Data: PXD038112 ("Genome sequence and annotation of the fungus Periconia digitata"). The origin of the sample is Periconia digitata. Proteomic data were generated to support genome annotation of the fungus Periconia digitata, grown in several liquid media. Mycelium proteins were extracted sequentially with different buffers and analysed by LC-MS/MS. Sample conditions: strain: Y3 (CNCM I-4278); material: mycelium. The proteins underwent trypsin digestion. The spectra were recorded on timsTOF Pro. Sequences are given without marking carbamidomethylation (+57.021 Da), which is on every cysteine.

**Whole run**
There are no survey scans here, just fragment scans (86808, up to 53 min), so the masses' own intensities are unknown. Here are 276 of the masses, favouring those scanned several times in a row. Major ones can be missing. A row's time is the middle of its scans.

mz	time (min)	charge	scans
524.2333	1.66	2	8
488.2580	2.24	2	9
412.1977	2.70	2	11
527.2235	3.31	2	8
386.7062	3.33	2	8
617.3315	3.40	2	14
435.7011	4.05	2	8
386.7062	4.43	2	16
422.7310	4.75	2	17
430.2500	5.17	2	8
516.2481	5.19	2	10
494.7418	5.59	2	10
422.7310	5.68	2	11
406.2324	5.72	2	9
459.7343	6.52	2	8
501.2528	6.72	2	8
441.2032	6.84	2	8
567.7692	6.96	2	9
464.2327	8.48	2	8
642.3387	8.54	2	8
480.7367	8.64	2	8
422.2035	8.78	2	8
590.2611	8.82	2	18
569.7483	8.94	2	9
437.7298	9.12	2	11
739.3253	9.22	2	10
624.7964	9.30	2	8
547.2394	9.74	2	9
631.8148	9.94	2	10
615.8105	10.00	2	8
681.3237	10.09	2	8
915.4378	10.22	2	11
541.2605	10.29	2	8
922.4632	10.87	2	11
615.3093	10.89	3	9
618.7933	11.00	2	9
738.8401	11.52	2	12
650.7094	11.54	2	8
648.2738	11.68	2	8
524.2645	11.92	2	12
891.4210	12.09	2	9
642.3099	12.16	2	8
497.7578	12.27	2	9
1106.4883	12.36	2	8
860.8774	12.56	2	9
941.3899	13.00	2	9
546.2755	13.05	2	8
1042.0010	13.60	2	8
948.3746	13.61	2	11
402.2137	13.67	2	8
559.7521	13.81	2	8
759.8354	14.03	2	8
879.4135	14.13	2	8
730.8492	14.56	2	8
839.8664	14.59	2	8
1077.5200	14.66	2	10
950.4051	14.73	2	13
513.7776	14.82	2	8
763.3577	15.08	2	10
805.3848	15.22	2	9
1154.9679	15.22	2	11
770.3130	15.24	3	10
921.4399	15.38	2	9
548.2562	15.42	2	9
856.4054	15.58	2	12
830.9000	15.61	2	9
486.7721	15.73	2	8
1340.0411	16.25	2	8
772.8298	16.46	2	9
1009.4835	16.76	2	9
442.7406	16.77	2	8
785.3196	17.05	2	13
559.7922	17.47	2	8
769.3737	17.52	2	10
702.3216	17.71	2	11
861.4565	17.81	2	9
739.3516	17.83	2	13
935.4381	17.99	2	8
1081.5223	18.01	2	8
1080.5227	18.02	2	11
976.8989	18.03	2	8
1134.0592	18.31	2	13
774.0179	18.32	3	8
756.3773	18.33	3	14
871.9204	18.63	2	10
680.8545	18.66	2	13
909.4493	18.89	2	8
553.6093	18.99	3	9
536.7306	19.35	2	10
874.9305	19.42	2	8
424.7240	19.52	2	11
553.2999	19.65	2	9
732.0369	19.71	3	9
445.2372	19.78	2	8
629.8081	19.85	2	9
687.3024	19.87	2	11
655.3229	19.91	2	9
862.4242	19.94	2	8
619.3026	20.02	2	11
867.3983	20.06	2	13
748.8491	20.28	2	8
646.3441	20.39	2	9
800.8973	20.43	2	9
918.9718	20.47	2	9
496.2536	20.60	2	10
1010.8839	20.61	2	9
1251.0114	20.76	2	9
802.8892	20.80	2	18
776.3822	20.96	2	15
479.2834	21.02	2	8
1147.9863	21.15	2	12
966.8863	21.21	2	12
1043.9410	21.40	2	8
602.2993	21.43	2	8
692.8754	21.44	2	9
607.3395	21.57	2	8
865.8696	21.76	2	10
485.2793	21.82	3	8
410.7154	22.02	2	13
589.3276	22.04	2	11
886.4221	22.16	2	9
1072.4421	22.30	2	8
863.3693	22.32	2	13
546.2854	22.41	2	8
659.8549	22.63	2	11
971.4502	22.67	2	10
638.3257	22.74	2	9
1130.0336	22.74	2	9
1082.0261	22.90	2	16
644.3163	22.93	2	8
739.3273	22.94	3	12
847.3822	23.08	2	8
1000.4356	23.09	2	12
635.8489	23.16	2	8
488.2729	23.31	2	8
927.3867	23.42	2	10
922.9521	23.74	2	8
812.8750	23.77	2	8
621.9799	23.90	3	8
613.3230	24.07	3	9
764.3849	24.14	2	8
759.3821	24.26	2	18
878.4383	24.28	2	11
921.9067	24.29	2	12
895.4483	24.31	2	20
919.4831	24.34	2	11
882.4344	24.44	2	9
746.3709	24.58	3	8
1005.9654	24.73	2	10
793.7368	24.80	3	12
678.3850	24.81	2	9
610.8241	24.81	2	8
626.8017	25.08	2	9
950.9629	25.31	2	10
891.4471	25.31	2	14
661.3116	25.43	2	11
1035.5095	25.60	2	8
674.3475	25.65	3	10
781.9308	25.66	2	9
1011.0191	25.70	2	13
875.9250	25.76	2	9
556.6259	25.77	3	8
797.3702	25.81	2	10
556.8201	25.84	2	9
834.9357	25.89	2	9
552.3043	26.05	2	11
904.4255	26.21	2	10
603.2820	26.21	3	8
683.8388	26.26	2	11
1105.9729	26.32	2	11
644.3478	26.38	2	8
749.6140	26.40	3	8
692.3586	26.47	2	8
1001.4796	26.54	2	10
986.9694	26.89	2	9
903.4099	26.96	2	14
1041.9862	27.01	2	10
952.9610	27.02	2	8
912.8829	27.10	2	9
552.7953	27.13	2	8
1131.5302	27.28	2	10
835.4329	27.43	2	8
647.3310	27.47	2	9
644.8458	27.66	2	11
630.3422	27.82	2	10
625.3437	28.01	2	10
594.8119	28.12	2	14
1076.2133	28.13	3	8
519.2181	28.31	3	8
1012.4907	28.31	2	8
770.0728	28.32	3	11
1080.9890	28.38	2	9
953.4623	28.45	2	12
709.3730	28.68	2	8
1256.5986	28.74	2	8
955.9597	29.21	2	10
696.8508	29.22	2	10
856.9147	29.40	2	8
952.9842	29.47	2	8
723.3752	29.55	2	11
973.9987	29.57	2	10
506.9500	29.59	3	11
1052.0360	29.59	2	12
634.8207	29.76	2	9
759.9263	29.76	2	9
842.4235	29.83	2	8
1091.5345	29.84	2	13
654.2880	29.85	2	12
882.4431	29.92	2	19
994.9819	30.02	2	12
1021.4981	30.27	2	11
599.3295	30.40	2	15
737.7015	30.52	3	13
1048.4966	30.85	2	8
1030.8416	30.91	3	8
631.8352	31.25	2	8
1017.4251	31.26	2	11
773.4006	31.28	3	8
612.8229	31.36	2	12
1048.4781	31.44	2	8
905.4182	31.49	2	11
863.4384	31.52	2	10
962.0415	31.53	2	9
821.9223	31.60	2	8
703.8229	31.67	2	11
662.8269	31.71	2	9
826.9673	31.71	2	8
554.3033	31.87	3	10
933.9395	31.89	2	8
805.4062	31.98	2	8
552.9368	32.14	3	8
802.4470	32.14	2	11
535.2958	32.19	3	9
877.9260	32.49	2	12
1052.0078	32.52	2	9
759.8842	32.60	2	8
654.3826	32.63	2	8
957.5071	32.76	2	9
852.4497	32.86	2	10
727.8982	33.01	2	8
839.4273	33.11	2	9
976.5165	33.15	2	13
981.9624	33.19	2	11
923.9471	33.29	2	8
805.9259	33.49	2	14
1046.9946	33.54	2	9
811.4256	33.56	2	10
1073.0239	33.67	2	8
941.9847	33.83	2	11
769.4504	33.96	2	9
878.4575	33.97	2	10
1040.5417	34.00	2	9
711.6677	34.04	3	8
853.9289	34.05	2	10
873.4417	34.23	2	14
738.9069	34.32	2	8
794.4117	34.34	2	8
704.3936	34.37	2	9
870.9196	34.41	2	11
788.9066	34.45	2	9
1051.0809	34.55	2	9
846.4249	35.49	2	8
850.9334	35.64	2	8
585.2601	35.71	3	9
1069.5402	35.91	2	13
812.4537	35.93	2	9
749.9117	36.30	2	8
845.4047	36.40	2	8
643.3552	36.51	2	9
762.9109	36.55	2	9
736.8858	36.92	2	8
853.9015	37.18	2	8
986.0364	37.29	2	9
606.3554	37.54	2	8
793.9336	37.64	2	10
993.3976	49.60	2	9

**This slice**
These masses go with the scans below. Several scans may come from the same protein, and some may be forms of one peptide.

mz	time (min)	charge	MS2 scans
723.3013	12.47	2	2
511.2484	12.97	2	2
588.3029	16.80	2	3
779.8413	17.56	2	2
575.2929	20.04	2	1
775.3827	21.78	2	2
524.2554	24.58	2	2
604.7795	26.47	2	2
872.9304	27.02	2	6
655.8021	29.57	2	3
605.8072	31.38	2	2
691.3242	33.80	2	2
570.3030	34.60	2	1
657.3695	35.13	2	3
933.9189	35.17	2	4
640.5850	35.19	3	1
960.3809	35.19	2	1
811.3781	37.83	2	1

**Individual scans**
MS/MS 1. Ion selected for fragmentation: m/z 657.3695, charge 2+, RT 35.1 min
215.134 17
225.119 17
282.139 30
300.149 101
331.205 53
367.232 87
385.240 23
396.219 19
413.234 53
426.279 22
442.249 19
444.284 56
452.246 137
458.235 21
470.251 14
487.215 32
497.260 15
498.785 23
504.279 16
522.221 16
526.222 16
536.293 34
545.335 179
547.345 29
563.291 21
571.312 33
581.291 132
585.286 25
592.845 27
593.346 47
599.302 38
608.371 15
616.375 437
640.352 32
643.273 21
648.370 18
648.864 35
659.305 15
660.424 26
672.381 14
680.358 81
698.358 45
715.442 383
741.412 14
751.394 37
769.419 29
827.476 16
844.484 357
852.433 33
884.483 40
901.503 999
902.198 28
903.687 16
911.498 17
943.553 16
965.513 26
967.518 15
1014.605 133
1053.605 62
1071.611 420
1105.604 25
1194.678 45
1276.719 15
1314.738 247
Call: EIGLGEVATIVGR (firm)
Protein: 2,3-bisphosphoglycerate-independent phosphoglycerate mutase (PDIGIT_LOCUS12049, A0A9W4XPI4)
Ion assignments:
215.134 → a2
225.119 → b2-H2O
282.139 → b3-H2O
300.149 → b3
331.205 → y3
385.240 → a4
413.234 → b4
426.279 → y4-H2O
442.249 → y9-H2O++
444.284 → y4
452.246 → b5-H2O
470.251 → b5
498.785 → y10-H2O++
545.335 → y5
581.291 → b6-H2O
592.845 → y12++
599.302 → b6
616.375 → y6
648.370 → parent-H2O++
648.864 → parent-NH3++
680.358 → b7-H2O
698.358 → b7
715.442 → y7
741.412 → a8
751.394 → b8-H2O
769.419 → b8
827.476 → y8-NH3
844.484 → y8
852.433 → b9-H2O
884.483 → y9-NH3
901.503 → y9
965.513 → b10-H2O
1014.605 → y10
1053.605 → y11-H2O
1071.611 → y11

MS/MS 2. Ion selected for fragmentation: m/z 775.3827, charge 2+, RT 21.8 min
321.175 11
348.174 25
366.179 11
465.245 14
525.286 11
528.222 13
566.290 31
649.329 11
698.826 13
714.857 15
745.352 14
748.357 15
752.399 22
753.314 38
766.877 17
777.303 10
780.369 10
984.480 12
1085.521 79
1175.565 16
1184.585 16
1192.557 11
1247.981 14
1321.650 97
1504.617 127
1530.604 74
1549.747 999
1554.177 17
Call: DIHVTTMTQYNVK (good)
Protein: 2,3-bisphosphoglycerate-independent phosphoglycerate mutase (PDIGIT_LOCUS12049, A0A9W4XPI4)
Ion assignments:
366.179 → b3
465.245 → b4
566.290 → b5
649.329 → b6-H2O
752.399 → y6
766.877 → parent-NH3++
780.369 → b7-H2O
984.480 → y8
1085.521 → y9
1184.585 → y10
1321.650 → y11

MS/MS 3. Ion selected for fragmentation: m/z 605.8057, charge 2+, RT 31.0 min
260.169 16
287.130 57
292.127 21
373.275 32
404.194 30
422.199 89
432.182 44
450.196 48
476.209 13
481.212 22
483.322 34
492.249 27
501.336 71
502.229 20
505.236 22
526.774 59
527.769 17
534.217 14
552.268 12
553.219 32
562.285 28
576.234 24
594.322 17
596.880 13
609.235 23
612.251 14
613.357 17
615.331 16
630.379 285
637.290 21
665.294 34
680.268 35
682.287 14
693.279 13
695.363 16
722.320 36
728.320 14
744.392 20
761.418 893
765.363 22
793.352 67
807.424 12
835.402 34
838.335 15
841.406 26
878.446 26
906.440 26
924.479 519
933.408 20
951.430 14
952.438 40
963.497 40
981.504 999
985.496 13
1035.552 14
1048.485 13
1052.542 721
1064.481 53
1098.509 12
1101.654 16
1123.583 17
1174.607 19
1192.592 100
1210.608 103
Call: SAAGYMEQLLK (firm)
Protein: 2,3-bisphosphoglycerate-independent phosphoglycerate mutase (PDIGIT_LOCUS12049, A0A9W4XPI4)
Ion assignments:
287.130 → b4
292.127 → internal AGY
373.275 → y3
422.199 → a5
432.182 → b5-H2O
450.196 → b5
501.336 → y4
502.229 → internal MEQL
526.774 → y9++
562.285 → y10++
613.357 → y5-NH3
630.379 → y5
744.392 → y6-NH3
761.418 → y6
838.335 → b8
924.479 → y7
933.408 → b9-H2O
951.430 → b9
963.497 → y8-H2O
981.504 → y8
1052.542 → y9
1123.583 → y10
1210.608 → parent

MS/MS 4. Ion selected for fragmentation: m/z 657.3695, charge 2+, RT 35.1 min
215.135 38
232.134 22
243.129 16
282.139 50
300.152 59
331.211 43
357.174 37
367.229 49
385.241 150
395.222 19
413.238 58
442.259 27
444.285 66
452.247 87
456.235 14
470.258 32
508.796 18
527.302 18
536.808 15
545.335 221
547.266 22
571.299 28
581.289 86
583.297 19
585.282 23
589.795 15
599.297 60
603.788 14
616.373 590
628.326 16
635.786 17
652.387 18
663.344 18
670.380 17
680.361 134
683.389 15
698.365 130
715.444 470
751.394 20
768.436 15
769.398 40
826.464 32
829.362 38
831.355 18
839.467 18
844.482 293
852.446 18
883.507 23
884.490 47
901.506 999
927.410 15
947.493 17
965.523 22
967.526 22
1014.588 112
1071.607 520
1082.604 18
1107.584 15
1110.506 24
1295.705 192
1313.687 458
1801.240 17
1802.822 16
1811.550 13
Same precursor as scan 1 and at about the same time. The peaks in common include scan 1's y4, y5, y6, y7, y8, y9, y10 and y11.
Call: EIGLGEVATIVGR (firm)
Protein: 2,3-bisphosphoglycerate-independent phosphoglycerate mutase (PDIGIT_LOCUS12049, A0A9W4XPI4)
Ion assignments:
215.135 → a2
232.134 → y2
243.129 → b2
282.139 → b3-H2O
300.152 → b3
331.211 → y3
357.174 → internal GLGE
385.241 → a4
395.222 → b4-H2O
413.238 → b4
442.259 → y9-H2O++
444.285 → y4
452.247 → b5-H2O
470.258 → b5
527.302 → y11-H2O++
545.335 → y5
581.289 → b6-H2O
599.297 → b6
616.373 → y6
680.361 → b7-H2O
698.365 → b7
715.444 → y7
751.394 → b8-H2O
769.398 → b8
826.464 → y8-H2O
844.482 → y8
852.446 → b9-H2O
883.507 → y9-H2O
884.490 → y9-NH3
901.506 → y9
965.523 → b10-H2O
1014.588 → y10
1071.607 → y11
1082.604 → b11

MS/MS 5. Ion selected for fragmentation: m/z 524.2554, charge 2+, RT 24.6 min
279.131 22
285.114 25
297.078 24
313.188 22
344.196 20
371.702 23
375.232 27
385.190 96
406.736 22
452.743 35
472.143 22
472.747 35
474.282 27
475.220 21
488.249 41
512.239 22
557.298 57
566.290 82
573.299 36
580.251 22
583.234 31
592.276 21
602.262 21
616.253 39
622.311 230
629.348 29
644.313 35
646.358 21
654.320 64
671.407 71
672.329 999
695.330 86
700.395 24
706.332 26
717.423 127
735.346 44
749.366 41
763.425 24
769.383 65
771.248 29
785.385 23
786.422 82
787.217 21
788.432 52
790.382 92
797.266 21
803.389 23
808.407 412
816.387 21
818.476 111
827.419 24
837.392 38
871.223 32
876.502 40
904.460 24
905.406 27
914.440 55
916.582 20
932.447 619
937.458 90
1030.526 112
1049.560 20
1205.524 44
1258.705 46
Call: SPKPDFPYP (fair)
Protein: 2,3-bisphosphoglycerate-independent phosphoglycerate mutase (PDIGIT_LOCUS12049, A0A9W4XPI4), if the peptide is right
Ion assignments:
279.131 → y2
313.188 → b3
385.190 → b7++
488.249 → internal KPDF
654.320 → b6-H2O
672.329 → b6
735.346 → y6
769.383 → b7
914.440 → b8-H2O
932.447 → b8

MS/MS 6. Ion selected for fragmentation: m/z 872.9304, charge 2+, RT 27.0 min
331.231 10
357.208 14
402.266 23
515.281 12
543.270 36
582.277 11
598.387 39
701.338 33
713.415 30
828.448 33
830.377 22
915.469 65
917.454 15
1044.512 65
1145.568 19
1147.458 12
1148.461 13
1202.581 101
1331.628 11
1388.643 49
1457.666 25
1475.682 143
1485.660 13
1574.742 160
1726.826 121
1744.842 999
Call: GIVSGEGTESDDPVAAIK (firm)
Protein: 2,3-bisphosphoglycerate-independent phosphoglycerate mutase (PDIGIT_LOCUS12049, A0A9W4XPI4)
Ion assignments:
331.231 → y3
357.208 → b4
402.266 → y4
515.281 → a6
543.270 → b6
582.277 → b7-H2O
598.387 → y6
701.338 → b8
713.415 → y7
828.448 → y8
830.377 → b9
915.469 → y9
1044.512 → y10
1145.568 → y11
1147.458 → b12
1148.461 → b12 iso1
1202.581 → y12
1331.628 → y13
1388.643 → y14
1457.666 → y15-H2O
1475.682 → y15
1485.660 → b16
1574.742 → y16
1744.842 → parent

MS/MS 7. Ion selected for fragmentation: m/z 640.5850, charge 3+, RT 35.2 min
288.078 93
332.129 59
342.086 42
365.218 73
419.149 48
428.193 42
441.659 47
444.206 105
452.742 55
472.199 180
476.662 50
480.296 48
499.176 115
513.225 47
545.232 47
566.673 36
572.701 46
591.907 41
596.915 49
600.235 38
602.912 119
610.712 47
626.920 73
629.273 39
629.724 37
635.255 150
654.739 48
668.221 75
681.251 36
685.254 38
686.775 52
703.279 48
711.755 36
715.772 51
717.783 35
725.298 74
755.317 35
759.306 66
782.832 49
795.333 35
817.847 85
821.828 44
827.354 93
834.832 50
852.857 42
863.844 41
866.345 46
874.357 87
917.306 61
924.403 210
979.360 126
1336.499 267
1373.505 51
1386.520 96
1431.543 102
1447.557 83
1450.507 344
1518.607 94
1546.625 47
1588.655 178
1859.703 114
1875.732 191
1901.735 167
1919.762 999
Call: DGDAILAADTPTMDDFAK + an iron(III) ion in place of three protons (+52.911 Da) (site open) (tentative)
Protein: 2,3-bisphosphoglycerate-independent phosphoglycerate mutase (PDIGIT_LOCUS12049, A0A9W4XPI4), if the peptide is right
Ion assignments:
288.078 → b3
365.218 → y3
444.206 → a5
472.199 → b5
513.225 → y9++
668.221 → y12++
715.772 → y13-H2O++
827.354 → y7
874.357 → y16++
924.403 → y8
1431.543 → y13-NH3

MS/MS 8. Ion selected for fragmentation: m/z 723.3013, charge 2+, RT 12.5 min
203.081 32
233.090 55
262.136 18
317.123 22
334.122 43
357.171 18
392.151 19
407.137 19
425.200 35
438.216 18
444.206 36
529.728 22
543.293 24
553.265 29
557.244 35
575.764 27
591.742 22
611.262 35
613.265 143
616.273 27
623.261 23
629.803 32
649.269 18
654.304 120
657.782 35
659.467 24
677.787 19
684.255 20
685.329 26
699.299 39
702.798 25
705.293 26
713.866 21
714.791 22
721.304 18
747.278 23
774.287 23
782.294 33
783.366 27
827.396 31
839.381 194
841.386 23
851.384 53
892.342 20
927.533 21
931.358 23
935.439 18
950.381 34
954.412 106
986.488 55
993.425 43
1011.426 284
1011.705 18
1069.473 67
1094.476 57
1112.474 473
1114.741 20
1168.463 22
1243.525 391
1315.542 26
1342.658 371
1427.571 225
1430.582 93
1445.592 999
Call: MAMTGDGQTQYDK (firm)
Protein: L-type lectin-like domain-containing protein (PDIGIT_LOCUS7586, A0A9W4UEJ1)
Ion assignments:
203.081 → b2
262.136 → y2
334.122 → b3
425.200 → y3
553.265 → y4
613.265 → y11-H2O++
649.269 → y12-NH3++
654.304 → y5
657.782 → y12++
714.791 → parent-NH3++
774.287 → b8-H2O
839.381 → y7
954.412 → y8
993.425 → y9-H2O
1011.426 → y9
1094.476 → y10-H2O
1112.474 → y10
1243.525 → y11
1445.592 → parent

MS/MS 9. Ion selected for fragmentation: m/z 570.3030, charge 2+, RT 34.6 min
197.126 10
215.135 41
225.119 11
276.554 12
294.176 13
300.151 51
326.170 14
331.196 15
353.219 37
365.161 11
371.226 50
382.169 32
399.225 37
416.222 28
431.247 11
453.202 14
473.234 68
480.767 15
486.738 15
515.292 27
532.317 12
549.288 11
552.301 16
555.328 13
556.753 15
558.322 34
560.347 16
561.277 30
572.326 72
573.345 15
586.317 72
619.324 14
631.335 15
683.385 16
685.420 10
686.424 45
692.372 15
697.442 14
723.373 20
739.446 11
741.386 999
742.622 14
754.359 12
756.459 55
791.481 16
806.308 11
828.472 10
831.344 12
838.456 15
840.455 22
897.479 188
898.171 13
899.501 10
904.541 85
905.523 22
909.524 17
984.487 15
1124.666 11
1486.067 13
Call: EIGVPEVFIH (firm)
Protein: 2,3-bisphosphoglycerate-independent phosphoglycerate mutase (PDIGIT_LOCUS12049, A0A9W4XPI4)
Ion assignments:
197.126 → internal VP
215.135 → a2
225.119 → b2-H2O
300.151 → b3
326.170 → internal VPE
371.226 → a4
399.225 → b4
416.222 → y3
473.234 → internal PEVF
515.292 → y4
586.317 → internal PEVFI
723.373 → y6-H2O
741.386 → y6
840.455 → y7
897.479 → y8

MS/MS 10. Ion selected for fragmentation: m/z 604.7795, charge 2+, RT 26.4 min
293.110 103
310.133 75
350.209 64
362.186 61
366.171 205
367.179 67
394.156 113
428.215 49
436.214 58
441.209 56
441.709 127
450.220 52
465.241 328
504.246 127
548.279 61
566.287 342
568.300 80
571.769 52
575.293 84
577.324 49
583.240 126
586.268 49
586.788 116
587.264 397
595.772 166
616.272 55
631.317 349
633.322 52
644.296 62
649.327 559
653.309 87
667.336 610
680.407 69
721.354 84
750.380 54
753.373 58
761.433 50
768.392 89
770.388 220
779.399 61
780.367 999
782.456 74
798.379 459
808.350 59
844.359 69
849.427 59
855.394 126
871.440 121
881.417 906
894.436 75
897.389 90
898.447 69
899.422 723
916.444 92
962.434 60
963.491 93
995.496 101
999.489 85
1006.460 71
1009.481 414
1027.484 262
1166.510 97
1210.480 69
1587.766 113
Compared with scan 2, this peptide measures about 341.21 Da lighter. Shared peaks include scan 2's b3, b4 and b5.
Call: DIHVTTMTQY (firm)
Protein: 2,3-bisphosphoglycerate-independent phosphoglycerate mutase (PDIGIT_LOCUS12049, A0A9W4XPI4)
Ion assignments:
293.110 → y2-NH3
310.133 → y2
366.171 → b3
394.156 → y3-NH3
441.209 → b8-H2O++
450.220 → b8++
465.241 → b4
548.279 → b5-H2O
566.287 → b5
595.772 → parent-H2O++
649.327 → b6-H2O
667.336 → b6
780.367 → b7-H2O
798.379 → b7
881.417 → b8-H2O
899.422 → b8
962.434 → y8-H2O
999.489 → a9
1009.481 → b9-H2O
1027.484 → b9

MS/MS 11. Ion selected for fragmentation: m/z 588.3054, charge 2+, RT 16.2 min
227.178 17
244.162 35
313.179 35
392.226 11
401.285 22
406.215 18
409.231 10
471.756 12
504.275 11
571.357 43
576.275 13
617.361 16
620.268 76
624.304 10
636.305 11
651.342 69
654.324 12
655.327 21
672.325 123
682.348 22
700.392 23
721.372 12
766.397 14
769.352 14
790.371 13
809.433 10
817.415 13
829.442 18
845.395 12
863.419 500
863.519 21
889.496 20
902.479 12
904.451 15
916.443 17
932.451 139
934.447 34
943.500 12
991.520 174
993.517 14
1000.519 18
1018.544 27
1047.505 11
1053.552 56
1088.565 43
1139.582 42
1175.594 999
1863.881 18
Call: SPKPDFPYPK (firm)
Protein: 2,3-bisphosphoglycerate-independent phosphoglycerate mutase (PDIGIT_LOCUS12049, A0A9W4XPI4)
Ion assignments:
244.162 → y2
313.179 → b3
392.226 → b4-H2O
504.275 → y4
620.268 → internal PDFPY
651.342 → y5
672.325 → b6
682.348 → internal PKPDFP
863.419 → y7
991.520 → y8
1088.565 → y9
1175.594 → parent

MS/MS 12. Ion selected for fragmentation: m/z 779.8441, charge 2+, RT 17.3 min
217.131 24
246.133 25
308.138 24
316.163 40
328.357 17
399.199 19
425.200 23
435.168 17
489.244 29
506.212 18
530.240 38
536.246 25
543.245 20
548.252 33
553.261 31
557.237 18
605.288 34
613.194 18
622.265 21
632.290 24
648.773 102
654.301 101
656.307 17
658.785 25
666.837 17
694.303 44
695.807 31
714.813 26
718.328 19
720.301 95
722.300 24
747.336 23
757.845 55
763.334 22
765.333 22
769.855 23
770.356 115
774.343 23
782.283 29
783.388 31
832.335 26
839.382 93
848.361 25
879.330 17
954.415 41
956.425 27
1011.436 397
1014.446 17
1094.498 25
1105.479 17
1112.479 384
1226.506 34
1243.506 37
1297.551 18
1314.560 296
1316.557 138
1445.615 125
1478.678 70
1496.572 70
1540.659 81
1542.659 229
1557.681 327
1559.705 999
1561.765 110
Compared with scan 8, this peptide measures about 113.09 Da heavier. Shared peaks include that scan's y3, y4, y5, y7, y8, y9, y10 and y11. Moved by the same mass: that scan's b2 to 316.163 (b3 here).
Call: IMAMTGDGQTQYDK (firm)
Protein: L-type lectin-like domain-containing protein (PDIGIT_LOCUS7586, A0A9W4UEJ1)
Ion assignments:
316.163 → b3
425.200 → y3
435.168 → internal MAMT
530.240 → b5-H2O
548.252 → b5
553.261 → y4
605.288 → b6
622.265 → y11++
648.773 → y12-H2O++
654.301 → y5
720.301 → b7
765.333 → y6-NH3
839.382 → y7
954.415 → y8
1011.436 → y9
1112.479 → y10
1226.506 → y11-NH3
1243.506 → y11
1297.551 → b12
1314.560 → y12
1445.615 → y13

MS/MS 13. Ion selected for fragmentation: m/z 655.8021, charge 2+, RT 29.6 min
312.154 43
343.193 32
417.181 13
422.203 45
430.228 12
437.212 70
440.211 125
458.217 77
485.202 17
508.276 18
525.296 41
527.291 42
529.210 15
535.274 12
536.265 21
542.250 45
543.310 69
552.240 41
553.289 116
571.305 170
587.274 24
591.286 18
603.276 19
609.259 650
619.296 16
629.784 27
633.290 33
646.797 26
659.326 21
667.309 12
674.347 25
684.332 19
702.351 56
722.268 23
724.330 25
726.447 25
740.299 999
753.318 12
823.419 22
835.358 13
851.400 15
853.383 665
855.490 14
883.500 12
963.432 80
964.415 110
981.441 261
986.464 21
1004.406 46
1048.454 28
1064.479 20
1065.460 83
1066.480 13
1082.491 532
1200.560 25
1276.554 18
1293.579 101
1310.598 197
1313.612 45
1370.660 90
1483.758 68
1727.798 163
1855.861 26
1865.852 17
Call: EVTQLMGDFDR (firm)
Protein: 2,3-bisphosphoglycerate-independent phosphoglycerate mutase (PDIGIT_LOCUS12049, A0A9W4XPI4)
Ion assignments:
312.154 → b3-H2O
343.193 → internal TQL
417.181 → internal LMGD
437.212 → y3
440.211 → b4-H2O
543.310 → a5
552.240 → y4
571.305 → b5
591.286 → y10++
609.259 → y5
646.797 → parent-H2O++
674.347 → a6
684.332 → b6-H2O
702.351 → b6
740.299 → y6
853.383 → y7
963.432 → y8-H2O
964.415 → y8-NH3
981.441 → y8
1064.479 → y9-H2O
1065.460 → y9-NH3
1082.491 → y9
1310.598 → parent

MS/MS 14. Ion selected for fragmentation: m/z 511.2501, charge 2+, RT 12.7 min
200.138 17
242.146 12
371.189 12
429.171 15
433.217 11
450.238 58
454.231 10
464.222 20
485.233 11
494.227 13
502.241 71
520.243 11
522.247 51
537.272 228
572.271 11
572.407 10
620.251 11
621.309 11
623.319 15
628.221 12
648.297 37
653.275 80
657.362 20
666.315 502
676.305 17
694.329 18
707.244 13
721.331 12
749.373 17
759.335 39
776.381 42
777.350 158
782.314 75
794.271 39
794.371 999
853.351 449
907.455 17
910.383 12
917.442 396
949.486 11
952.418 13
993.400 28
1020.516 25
Call: NIQESFQR (firm)
Protein: 2,3-bisphosphoglycerate-independent phosphoglycerate mutase (PDIGIT_LOCUS12049, A0A9W4XPI4)
Ion assignments:
200.138 → a2
242.146 → internal IQ
371.189 → internal IQE
433.217 → y3-NH3
450.238 → y3
454.231 → y7++
485.233 → b4
502.241 → parent-H2O++
520.243 → y4-NH3
537.272 → y4
648.297 → y5-H2O
666.315 → y5
777.350 → y6-NH3
794.371 → y6
907.455 → y7

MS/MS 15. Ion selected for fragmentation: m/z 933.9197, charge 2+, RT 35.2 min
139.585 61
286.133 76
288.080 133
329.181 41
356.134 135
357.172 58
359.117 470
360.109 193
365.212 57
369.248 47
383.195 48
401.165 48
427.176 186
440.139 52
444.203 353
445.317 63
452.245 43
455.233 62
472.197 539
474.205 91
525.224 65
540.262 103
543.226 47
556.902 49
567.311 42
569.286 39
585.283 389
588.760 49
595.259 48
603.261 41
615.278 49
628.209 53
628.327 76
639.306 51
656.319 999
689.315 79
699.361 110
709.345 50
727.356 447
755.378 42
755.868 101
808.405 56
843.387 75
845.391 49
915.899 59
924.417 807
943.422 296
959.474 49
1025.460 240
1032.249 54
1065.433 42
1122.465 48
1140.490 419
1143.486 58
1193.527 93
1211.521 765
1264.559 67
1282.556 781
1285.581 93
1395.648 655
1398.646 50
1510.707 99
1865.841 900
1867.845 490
Call: DGDAILAADTPTMDDFAK (firm)
Protein: 2,3-bisphosphoglycerate-independent phosphoglycerate mutase (PDIGIT_LOCUS12049, A0A9W4XPI4)
Ion assignments:
288.080 → b3
357.172 → internal GDAI
359.117 → b4
365.212 → y3
369.248 → internal AILA
444.203 → a5
472.197 → b5
585.283 → b6
595.259 → y5
628.327 → a7
656.319 → b7
689.315 → y13-H2O++
699.361 → a8
709.345 → b8-H2O
727.356 → b8
924.417 → y8
943.422 → b10
1025.460 → y9
1122.465 → y10-H2O
1140.490 → y10
1193.527 → y11-H2O
1211.521 → y11
1264.559 → y12-H2O
1282.556 → y12
1395.648 → y13

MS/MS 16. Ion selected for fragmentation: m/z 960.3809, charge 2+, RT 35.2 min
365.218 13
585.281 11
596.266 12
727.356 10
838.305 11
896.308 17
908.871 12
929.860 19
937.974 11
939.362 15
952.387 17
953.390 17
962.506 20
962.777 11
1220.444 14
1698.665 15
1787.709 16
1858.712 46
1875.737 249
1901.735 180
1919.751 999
Call: DGDAILAADTPTMDDFAK with an iron(III) ion in place of three protons (+52.911 Da); the site is not settled (tentative)
Protein: 2,3-bisphosphoglycerate-independent phosphoglycerate mutase (PDIGIT_LOCUS12049, A0A9W4XPI4), if the peptide is right
Ion assignments:
365.218 → y3
585.281 → b6
727.356 → b8
1787.709 → y17-NH3
1919.751 → parent

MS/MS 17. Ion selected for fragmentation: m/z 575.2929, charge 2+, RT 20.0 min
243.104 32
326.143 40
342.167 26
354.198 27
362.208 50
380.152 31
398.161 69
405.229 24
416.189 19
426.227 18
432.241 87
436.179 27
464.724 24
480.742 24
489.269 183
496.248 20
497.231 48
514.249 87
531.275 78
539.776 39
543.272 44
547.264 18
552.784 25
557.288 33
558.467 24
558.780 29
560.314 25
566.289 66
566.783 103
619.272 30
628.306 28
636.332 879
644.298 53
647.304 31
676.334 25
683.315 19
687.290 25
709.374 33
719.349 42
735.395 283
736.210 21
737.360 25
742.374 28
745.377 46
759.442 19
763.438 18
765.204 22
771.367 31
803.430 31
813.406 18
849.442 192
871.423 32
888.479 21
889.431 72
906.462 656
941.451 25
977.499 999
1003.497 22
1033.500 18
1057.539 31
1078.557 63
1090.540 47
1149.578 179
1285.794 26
Call: ATAGNVFGAVDK (firm)
Protein: L-type lectin-like domain-containing protein (PDIGIT_LOCUS7586, A0A9W4UEJ1)
Ion assignments:
398.161 → b5-NH3
432.241 → y4
480.742 → y10-NH3++
489.269 → y5
496.248 → b6-H2O
497.231 → b6-NH3
514.249 → b6
539.776 → y11++
566.289 → parent-H2O++
566.783 → parent-NH3++
636.332 → y6
644.298 → b7-NH3
735.395 → y7
771.367 → b9-H2O
849.442 → y8
871.423 → b10-NH3
889.431 → y9-NH3
906.462 → y9
977.499 → y10
1003.497 → b11
1078.557 → y11
1149.578 → parent

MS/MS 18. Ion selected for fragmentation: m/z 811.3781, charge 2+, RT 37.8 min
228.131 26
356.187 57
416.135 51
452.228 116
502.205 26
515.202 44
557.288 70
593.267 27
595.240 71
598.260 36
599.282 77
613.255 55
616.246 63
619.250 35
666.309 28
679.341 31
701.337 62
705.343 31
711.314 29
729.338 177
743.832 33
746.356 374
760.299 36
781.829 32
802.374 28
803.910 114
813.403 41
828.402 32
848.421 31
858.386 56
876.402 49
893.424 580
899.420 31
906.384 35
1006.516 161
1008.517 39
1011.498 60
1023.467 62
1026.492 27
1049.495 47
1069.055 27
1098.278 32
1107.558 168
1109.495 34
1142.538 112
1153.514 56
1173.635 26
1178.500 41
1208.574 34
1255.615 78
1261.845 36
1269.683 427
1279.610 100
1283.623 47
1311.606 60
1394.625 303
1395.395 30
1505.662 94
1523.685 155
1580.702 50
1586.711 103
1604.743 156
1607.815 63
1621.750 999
Call: VQDGDTLFFFNYR (firm)
Protein: 2,3-bisphosphoglycerate-independent phosphoglycerate mutase (PDIGIT_LOCUS12049, A0A9W4XPI4)
Ion assignments:
228.131 → b2
416.135 → internal QDGD
452.228 → y3
515.202 → b5
599.282 → y4
616.246 → b6
701.337 → a7
711.314 → b7-H2O
729.338 → b7
746.356 → y5
802.374 → parent-H2O++
858.386 → b8-H2O
876.402 → b8
893.424 → y6
1006.516 → y7
1023.467 → b9
1107.558 → y8
1153.514 → b10-NH3
1279.610 → y10
1394.625 → y11
1505.662 → y12-NH3
1621.750 → parent

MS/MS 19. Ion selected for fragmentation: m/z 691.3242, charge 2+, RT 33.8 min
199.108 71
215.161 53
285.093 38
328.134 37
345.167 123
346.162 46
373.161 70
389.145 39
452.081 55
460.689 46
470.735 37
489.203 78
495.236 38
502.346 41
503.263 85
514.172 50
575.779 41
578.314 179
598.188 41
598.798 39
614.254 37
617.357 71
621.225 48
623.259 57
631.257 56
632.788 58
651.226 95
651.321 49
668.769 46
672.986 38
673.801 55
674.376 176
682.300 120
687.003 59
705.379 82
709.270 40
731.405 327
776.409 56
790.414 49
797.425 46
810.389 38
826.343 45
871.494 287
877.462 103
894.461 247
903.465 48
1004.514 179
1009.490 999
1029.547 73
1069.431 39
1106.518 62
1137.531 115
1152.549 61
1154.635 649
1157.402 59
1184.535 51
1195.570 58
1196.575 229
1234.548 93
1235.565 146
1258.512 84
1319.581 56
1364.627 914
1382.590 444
Call: WWDYGGDTIIR (firm)
Protein: L-type lectin-like domain-containing protein (PDIGIT_LOCUS7586, A0A9W4UEJ1)
Ion assignments:
345.167 → a2
373.161 → b2
617.357 → y5
674.376 → y6
731.405 → y7
894.461 → y8
1009.490 → y9
1195.570 → y10

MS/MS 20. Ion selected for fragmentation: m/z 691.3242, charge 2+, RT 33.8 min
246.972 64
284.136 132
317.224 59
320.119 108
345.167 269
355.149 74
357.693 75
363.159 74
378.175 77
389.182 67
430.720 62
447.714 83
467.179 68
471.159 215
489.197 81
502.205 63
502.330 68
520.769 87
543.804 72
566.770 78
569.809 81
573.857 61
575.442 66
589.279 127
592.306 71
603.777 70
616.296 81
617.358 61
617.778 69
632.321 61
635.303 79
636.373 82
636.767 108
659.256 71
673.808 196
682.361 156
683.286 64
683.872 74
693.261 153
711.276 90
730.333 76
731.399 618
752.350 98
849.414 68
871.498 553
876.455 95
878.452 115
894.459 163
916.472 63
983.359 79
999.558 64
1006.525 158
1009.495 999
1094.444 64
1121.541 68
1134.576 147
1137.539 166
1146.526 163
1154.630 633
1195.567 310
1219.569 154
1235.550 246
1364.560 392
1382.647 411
The same precursor as scan 19 and at about the same time. Recurring here: that scan's y5, y7, y8, y9 and y10.
Call: WWDYGGDTIIR (firm)
Protein: L-type lectin-like domain-containing protein (PDIGIT_LOCUS7586, A0A9W4UEJ1)
Ion assignments:
345.167 → a2
355.149 → b2-H2O
357.693 → y7-NH3++
502.330 → y4
589.279 → y10-H2O++
617.358 → y5
731.399 → y7
876.455 → y8-H2O
894.459 → y8
1009.495 → y9
1094.444 → b9
1195.567 → y10

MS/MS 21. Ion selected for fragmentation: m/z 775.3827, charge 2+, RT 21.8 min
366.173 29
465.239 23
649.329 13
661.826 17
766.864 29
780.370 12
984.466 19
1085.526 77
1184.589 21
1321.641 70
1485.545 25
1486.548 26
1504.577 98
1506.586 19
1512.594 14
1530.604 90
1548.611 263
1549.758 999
Same precursor as scan 2 and at about the same time. The peaks in common include that scan's b3, b4, y8, y9, y10 and y11.
Call: DIHVTTMTQYNVK (good)
Protein: 2,3-bisphosphoglycerate-independent phosphoglycerate mutase (PDIGIT_LOCUS12049, A0A9W4XPI4)
Ion assignments:
366.173 → b3
465.239 → b4
649.329 → b6-H2O
766.864 → parent-NH3++
780.370 → b7-H2O
984.466 → y8
1085.526 → y9
1184.589 → y10
1321.641 → y11
1549.758 → parent

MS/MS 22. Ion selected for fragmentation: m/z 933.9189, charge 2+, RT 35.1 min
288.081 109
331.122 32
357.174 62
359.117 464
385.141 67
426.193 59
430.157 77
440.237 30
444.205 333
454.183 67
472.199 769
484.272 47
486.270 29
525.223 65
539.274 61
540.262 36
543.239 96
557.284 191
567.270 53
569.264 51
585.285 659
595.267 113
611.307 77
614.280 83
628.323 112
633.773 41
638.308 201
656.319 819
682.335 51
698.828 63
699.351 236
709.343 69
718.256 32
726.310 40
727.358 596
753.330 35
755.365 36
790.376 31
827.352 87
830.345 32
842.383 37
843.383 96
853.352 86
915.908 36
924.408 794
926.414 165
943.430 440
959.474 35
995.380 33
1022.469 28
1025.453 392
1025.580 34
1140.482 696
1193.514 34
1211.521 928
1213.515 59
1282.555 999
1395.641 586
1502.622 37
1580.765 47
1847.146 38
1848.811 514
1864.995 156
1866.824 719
The same precursor as scan 15 and at about the same time. Recurring here: that scan's b10, y5, y8, y9, y10, y11, y12 and y13.
Call: DGDAILAADTPTMDDFAK (firm)
Protein: 2,3-bisphosphoglycerate-independent phosphoglycerate mutase (PDIGIT_LOCUS12049, A0A9W4XPI4)
Ion assignments:
288.081 → b3
331.122 → a4
357.174 → internal GDAI
359.117 → b4
444.205 → a5
472.199 → b5
567.270 → b6-H2O
585.285 → b6
595.267 → y5
628.323 → a7
638.308 → b7-H2O
656.319 → b7
709.343 → b8-H2O
726.310 → y6
727.358 → b8
790.376 → y15++
827.352 → y7
842.383 → b9
924.408 → y8
943.430 → b10
1022.469 → b11-H2O
1025.453 → y9
1140.482 → y10
1193.514 → y11-H2O
1211.521 → y11
1282.555 → y12
1395.641 → y13
1502.622 → b15
1866.824 → parent

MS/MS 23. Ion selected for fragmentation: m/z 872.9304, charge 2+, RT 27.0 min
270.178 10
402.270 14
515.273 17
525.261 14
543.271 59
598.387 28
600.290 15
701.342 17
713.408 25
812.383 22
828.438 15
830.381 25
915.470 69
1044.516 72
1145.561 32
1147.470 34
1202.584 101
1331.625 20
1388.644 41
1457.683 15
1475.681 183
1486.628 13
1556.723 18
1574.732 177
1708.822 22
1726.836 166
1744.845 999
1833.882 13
Same precursor as scan 6 and at about the same time. The peaks in common include that scan's y9, y10, y11, y12, y13, y14, y15 and y16.
Call: GIVSGEGTESDDPVAAIK (firm)
Protein: 2,3-bisphosphoglycerate-independent phosphoglycerate mutase (PDIGIT_LOCUS12049, A0A9W4XPI4)
Ion assignments:
270.178 → b3
402.270 → y4
525.261 → b6-H2O
543.271 → b6
598.387 → y6
600.290 → b7
701.342 → b8
713.408 → y7
812.383 → b9-H2O
828.438 → y8
830.381 → b9
915.470 → y9
1044.516 → y10
1145.561 → y11
1147.470 → b12
1202.584 → y12
1331.625 → y13
1388.644 → y14
1457.683 → y15-H2O
1475.681 → y15
1556.723 → y16-H2O
1574.732 → y16
1744.845 → parent

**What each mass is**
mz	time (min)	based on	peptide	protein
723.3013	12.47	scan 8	MAMTGDGQTQYDK	L-type lectin-like domain-containing protein (A0A9W4UEJ1)
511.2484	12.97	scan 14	NIQESFQR	2,3-bisphosphoglycerate-independent phosphoglycerate mutase (A0A9W4XPI4)
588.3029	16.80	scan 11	SPKPDFPYPK	2,3-bisphosphoglycerate-independent phosphoglycerate mutase (A0A9W4XPI4)
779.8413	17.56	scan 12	IMAMTGDGQTQYDK	L-type lectin-like domain-containing protein (A0A9W4UEJ1)
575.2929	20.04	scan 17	ATAGNVFGAVDK	L-type lectin-like domain-containing protein (A0A9W4UEJ1)
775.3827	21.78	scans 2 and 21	DIHVTTMTQYNVK	2,3-bisphosphoglycerate-independent phosphoglycerate mutase (A0A9W4XPI4)
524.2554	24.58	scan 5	SPKPDFPYP (uncertain)	2,3-bisphosphoglycerate-independent phosphoglycerate mutase (A0A9W4XPI4), if the peptide is right
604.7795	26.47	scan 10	DIHVTTMTQY	2,3-bisphosphoglycerate-independent phosphoglycerate mutase (A0A9W4XPI4)
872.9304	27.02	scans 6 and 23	GIVSGEGTESDDPVAAIK	2,3-bisphosphoglycerate-independent phosphoglycerate mutase (A0A9W4XPI4)
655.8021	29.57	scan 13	EVTQLMGDFDR	2,3-bisphosphoglycerate-independent phosphoglycerate mutase (A0A9W4XPI4)
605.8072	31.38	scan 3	SAAGYMEQLLK	2,3-bisphosphoglycerate-independent phosphoglycerate mutase (A0A9W4XPI4)
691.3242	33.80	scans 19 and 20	WWDYGGDTIIR	L-type lectin-like domain-containing protein (A0A9W4UEJ1)
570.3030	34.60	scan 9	EIGVPEVFIH	2,3-bisphosphoglycerate-independent phosphoglycerate mutase (A0A9W4XPI4)
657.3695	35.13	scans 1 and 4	EIGLGEVATIVGR	2,3-bisphosphoglycerate-independent phosphoglycerate mutase (A0A9W4XPI4)
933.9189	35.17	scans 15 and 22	DGDAILAADTPTMDDFAK	2,3-bisphosphoglycerate-independent phosphoglycerate mutase (A0A9W4XPI4)
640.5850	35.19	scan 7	DGDAILAADTPTMDDFAK, carrying an iron(III) ion in place of three protons (+52.911 Da) at an undetermined site (only a guess)	2,3-bisphosphoglycerate-independent phosphoglycerate mutase (A0A9W4XPI4), if the peptide is right
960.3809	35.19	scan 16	DGDAILAADTPTMDDFAK, carrying an iron(III) ion in place of three protons (+52.911 Da) at an undetermined site (only a guess)	2,3-bisphosphoglycerate-independent phosphoglycerate mutase (A0A9W4XPI4), if the peptide is right
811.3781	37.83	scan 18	VQDGDTLFFFNYR	2,3-bisphosphoglycerate-independent phosphoglycerate mutase (A0A9W4XPI4)

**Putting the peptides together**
- Scans 1, 2, 3, 4, 6, 9, 10, 11, 13, 14, 15, 18, 21, 22 and 23: 11 peptides of 2,3-bisphosphoglycerate-independent phosphoglycerate mutase (PDIGIT_LOCUS12049, A0A9W4XPI4). These scans cover residues 88-105, 168-175, 210-219, 231-241, 245-257, 276-293, 317-329 and 335-368 of its 582 residues. Scans 5, 7 and 16 may belong here too.
- Scans 8, 12, 17, 19 and 20: 4 peptides of L-type lectin-like domain-containing protein (PDIGIT_LOCUS7586, A0A9W4UEJ1). These scans cover residues 5-15, 72-83 and 106-119 of its 278 residues.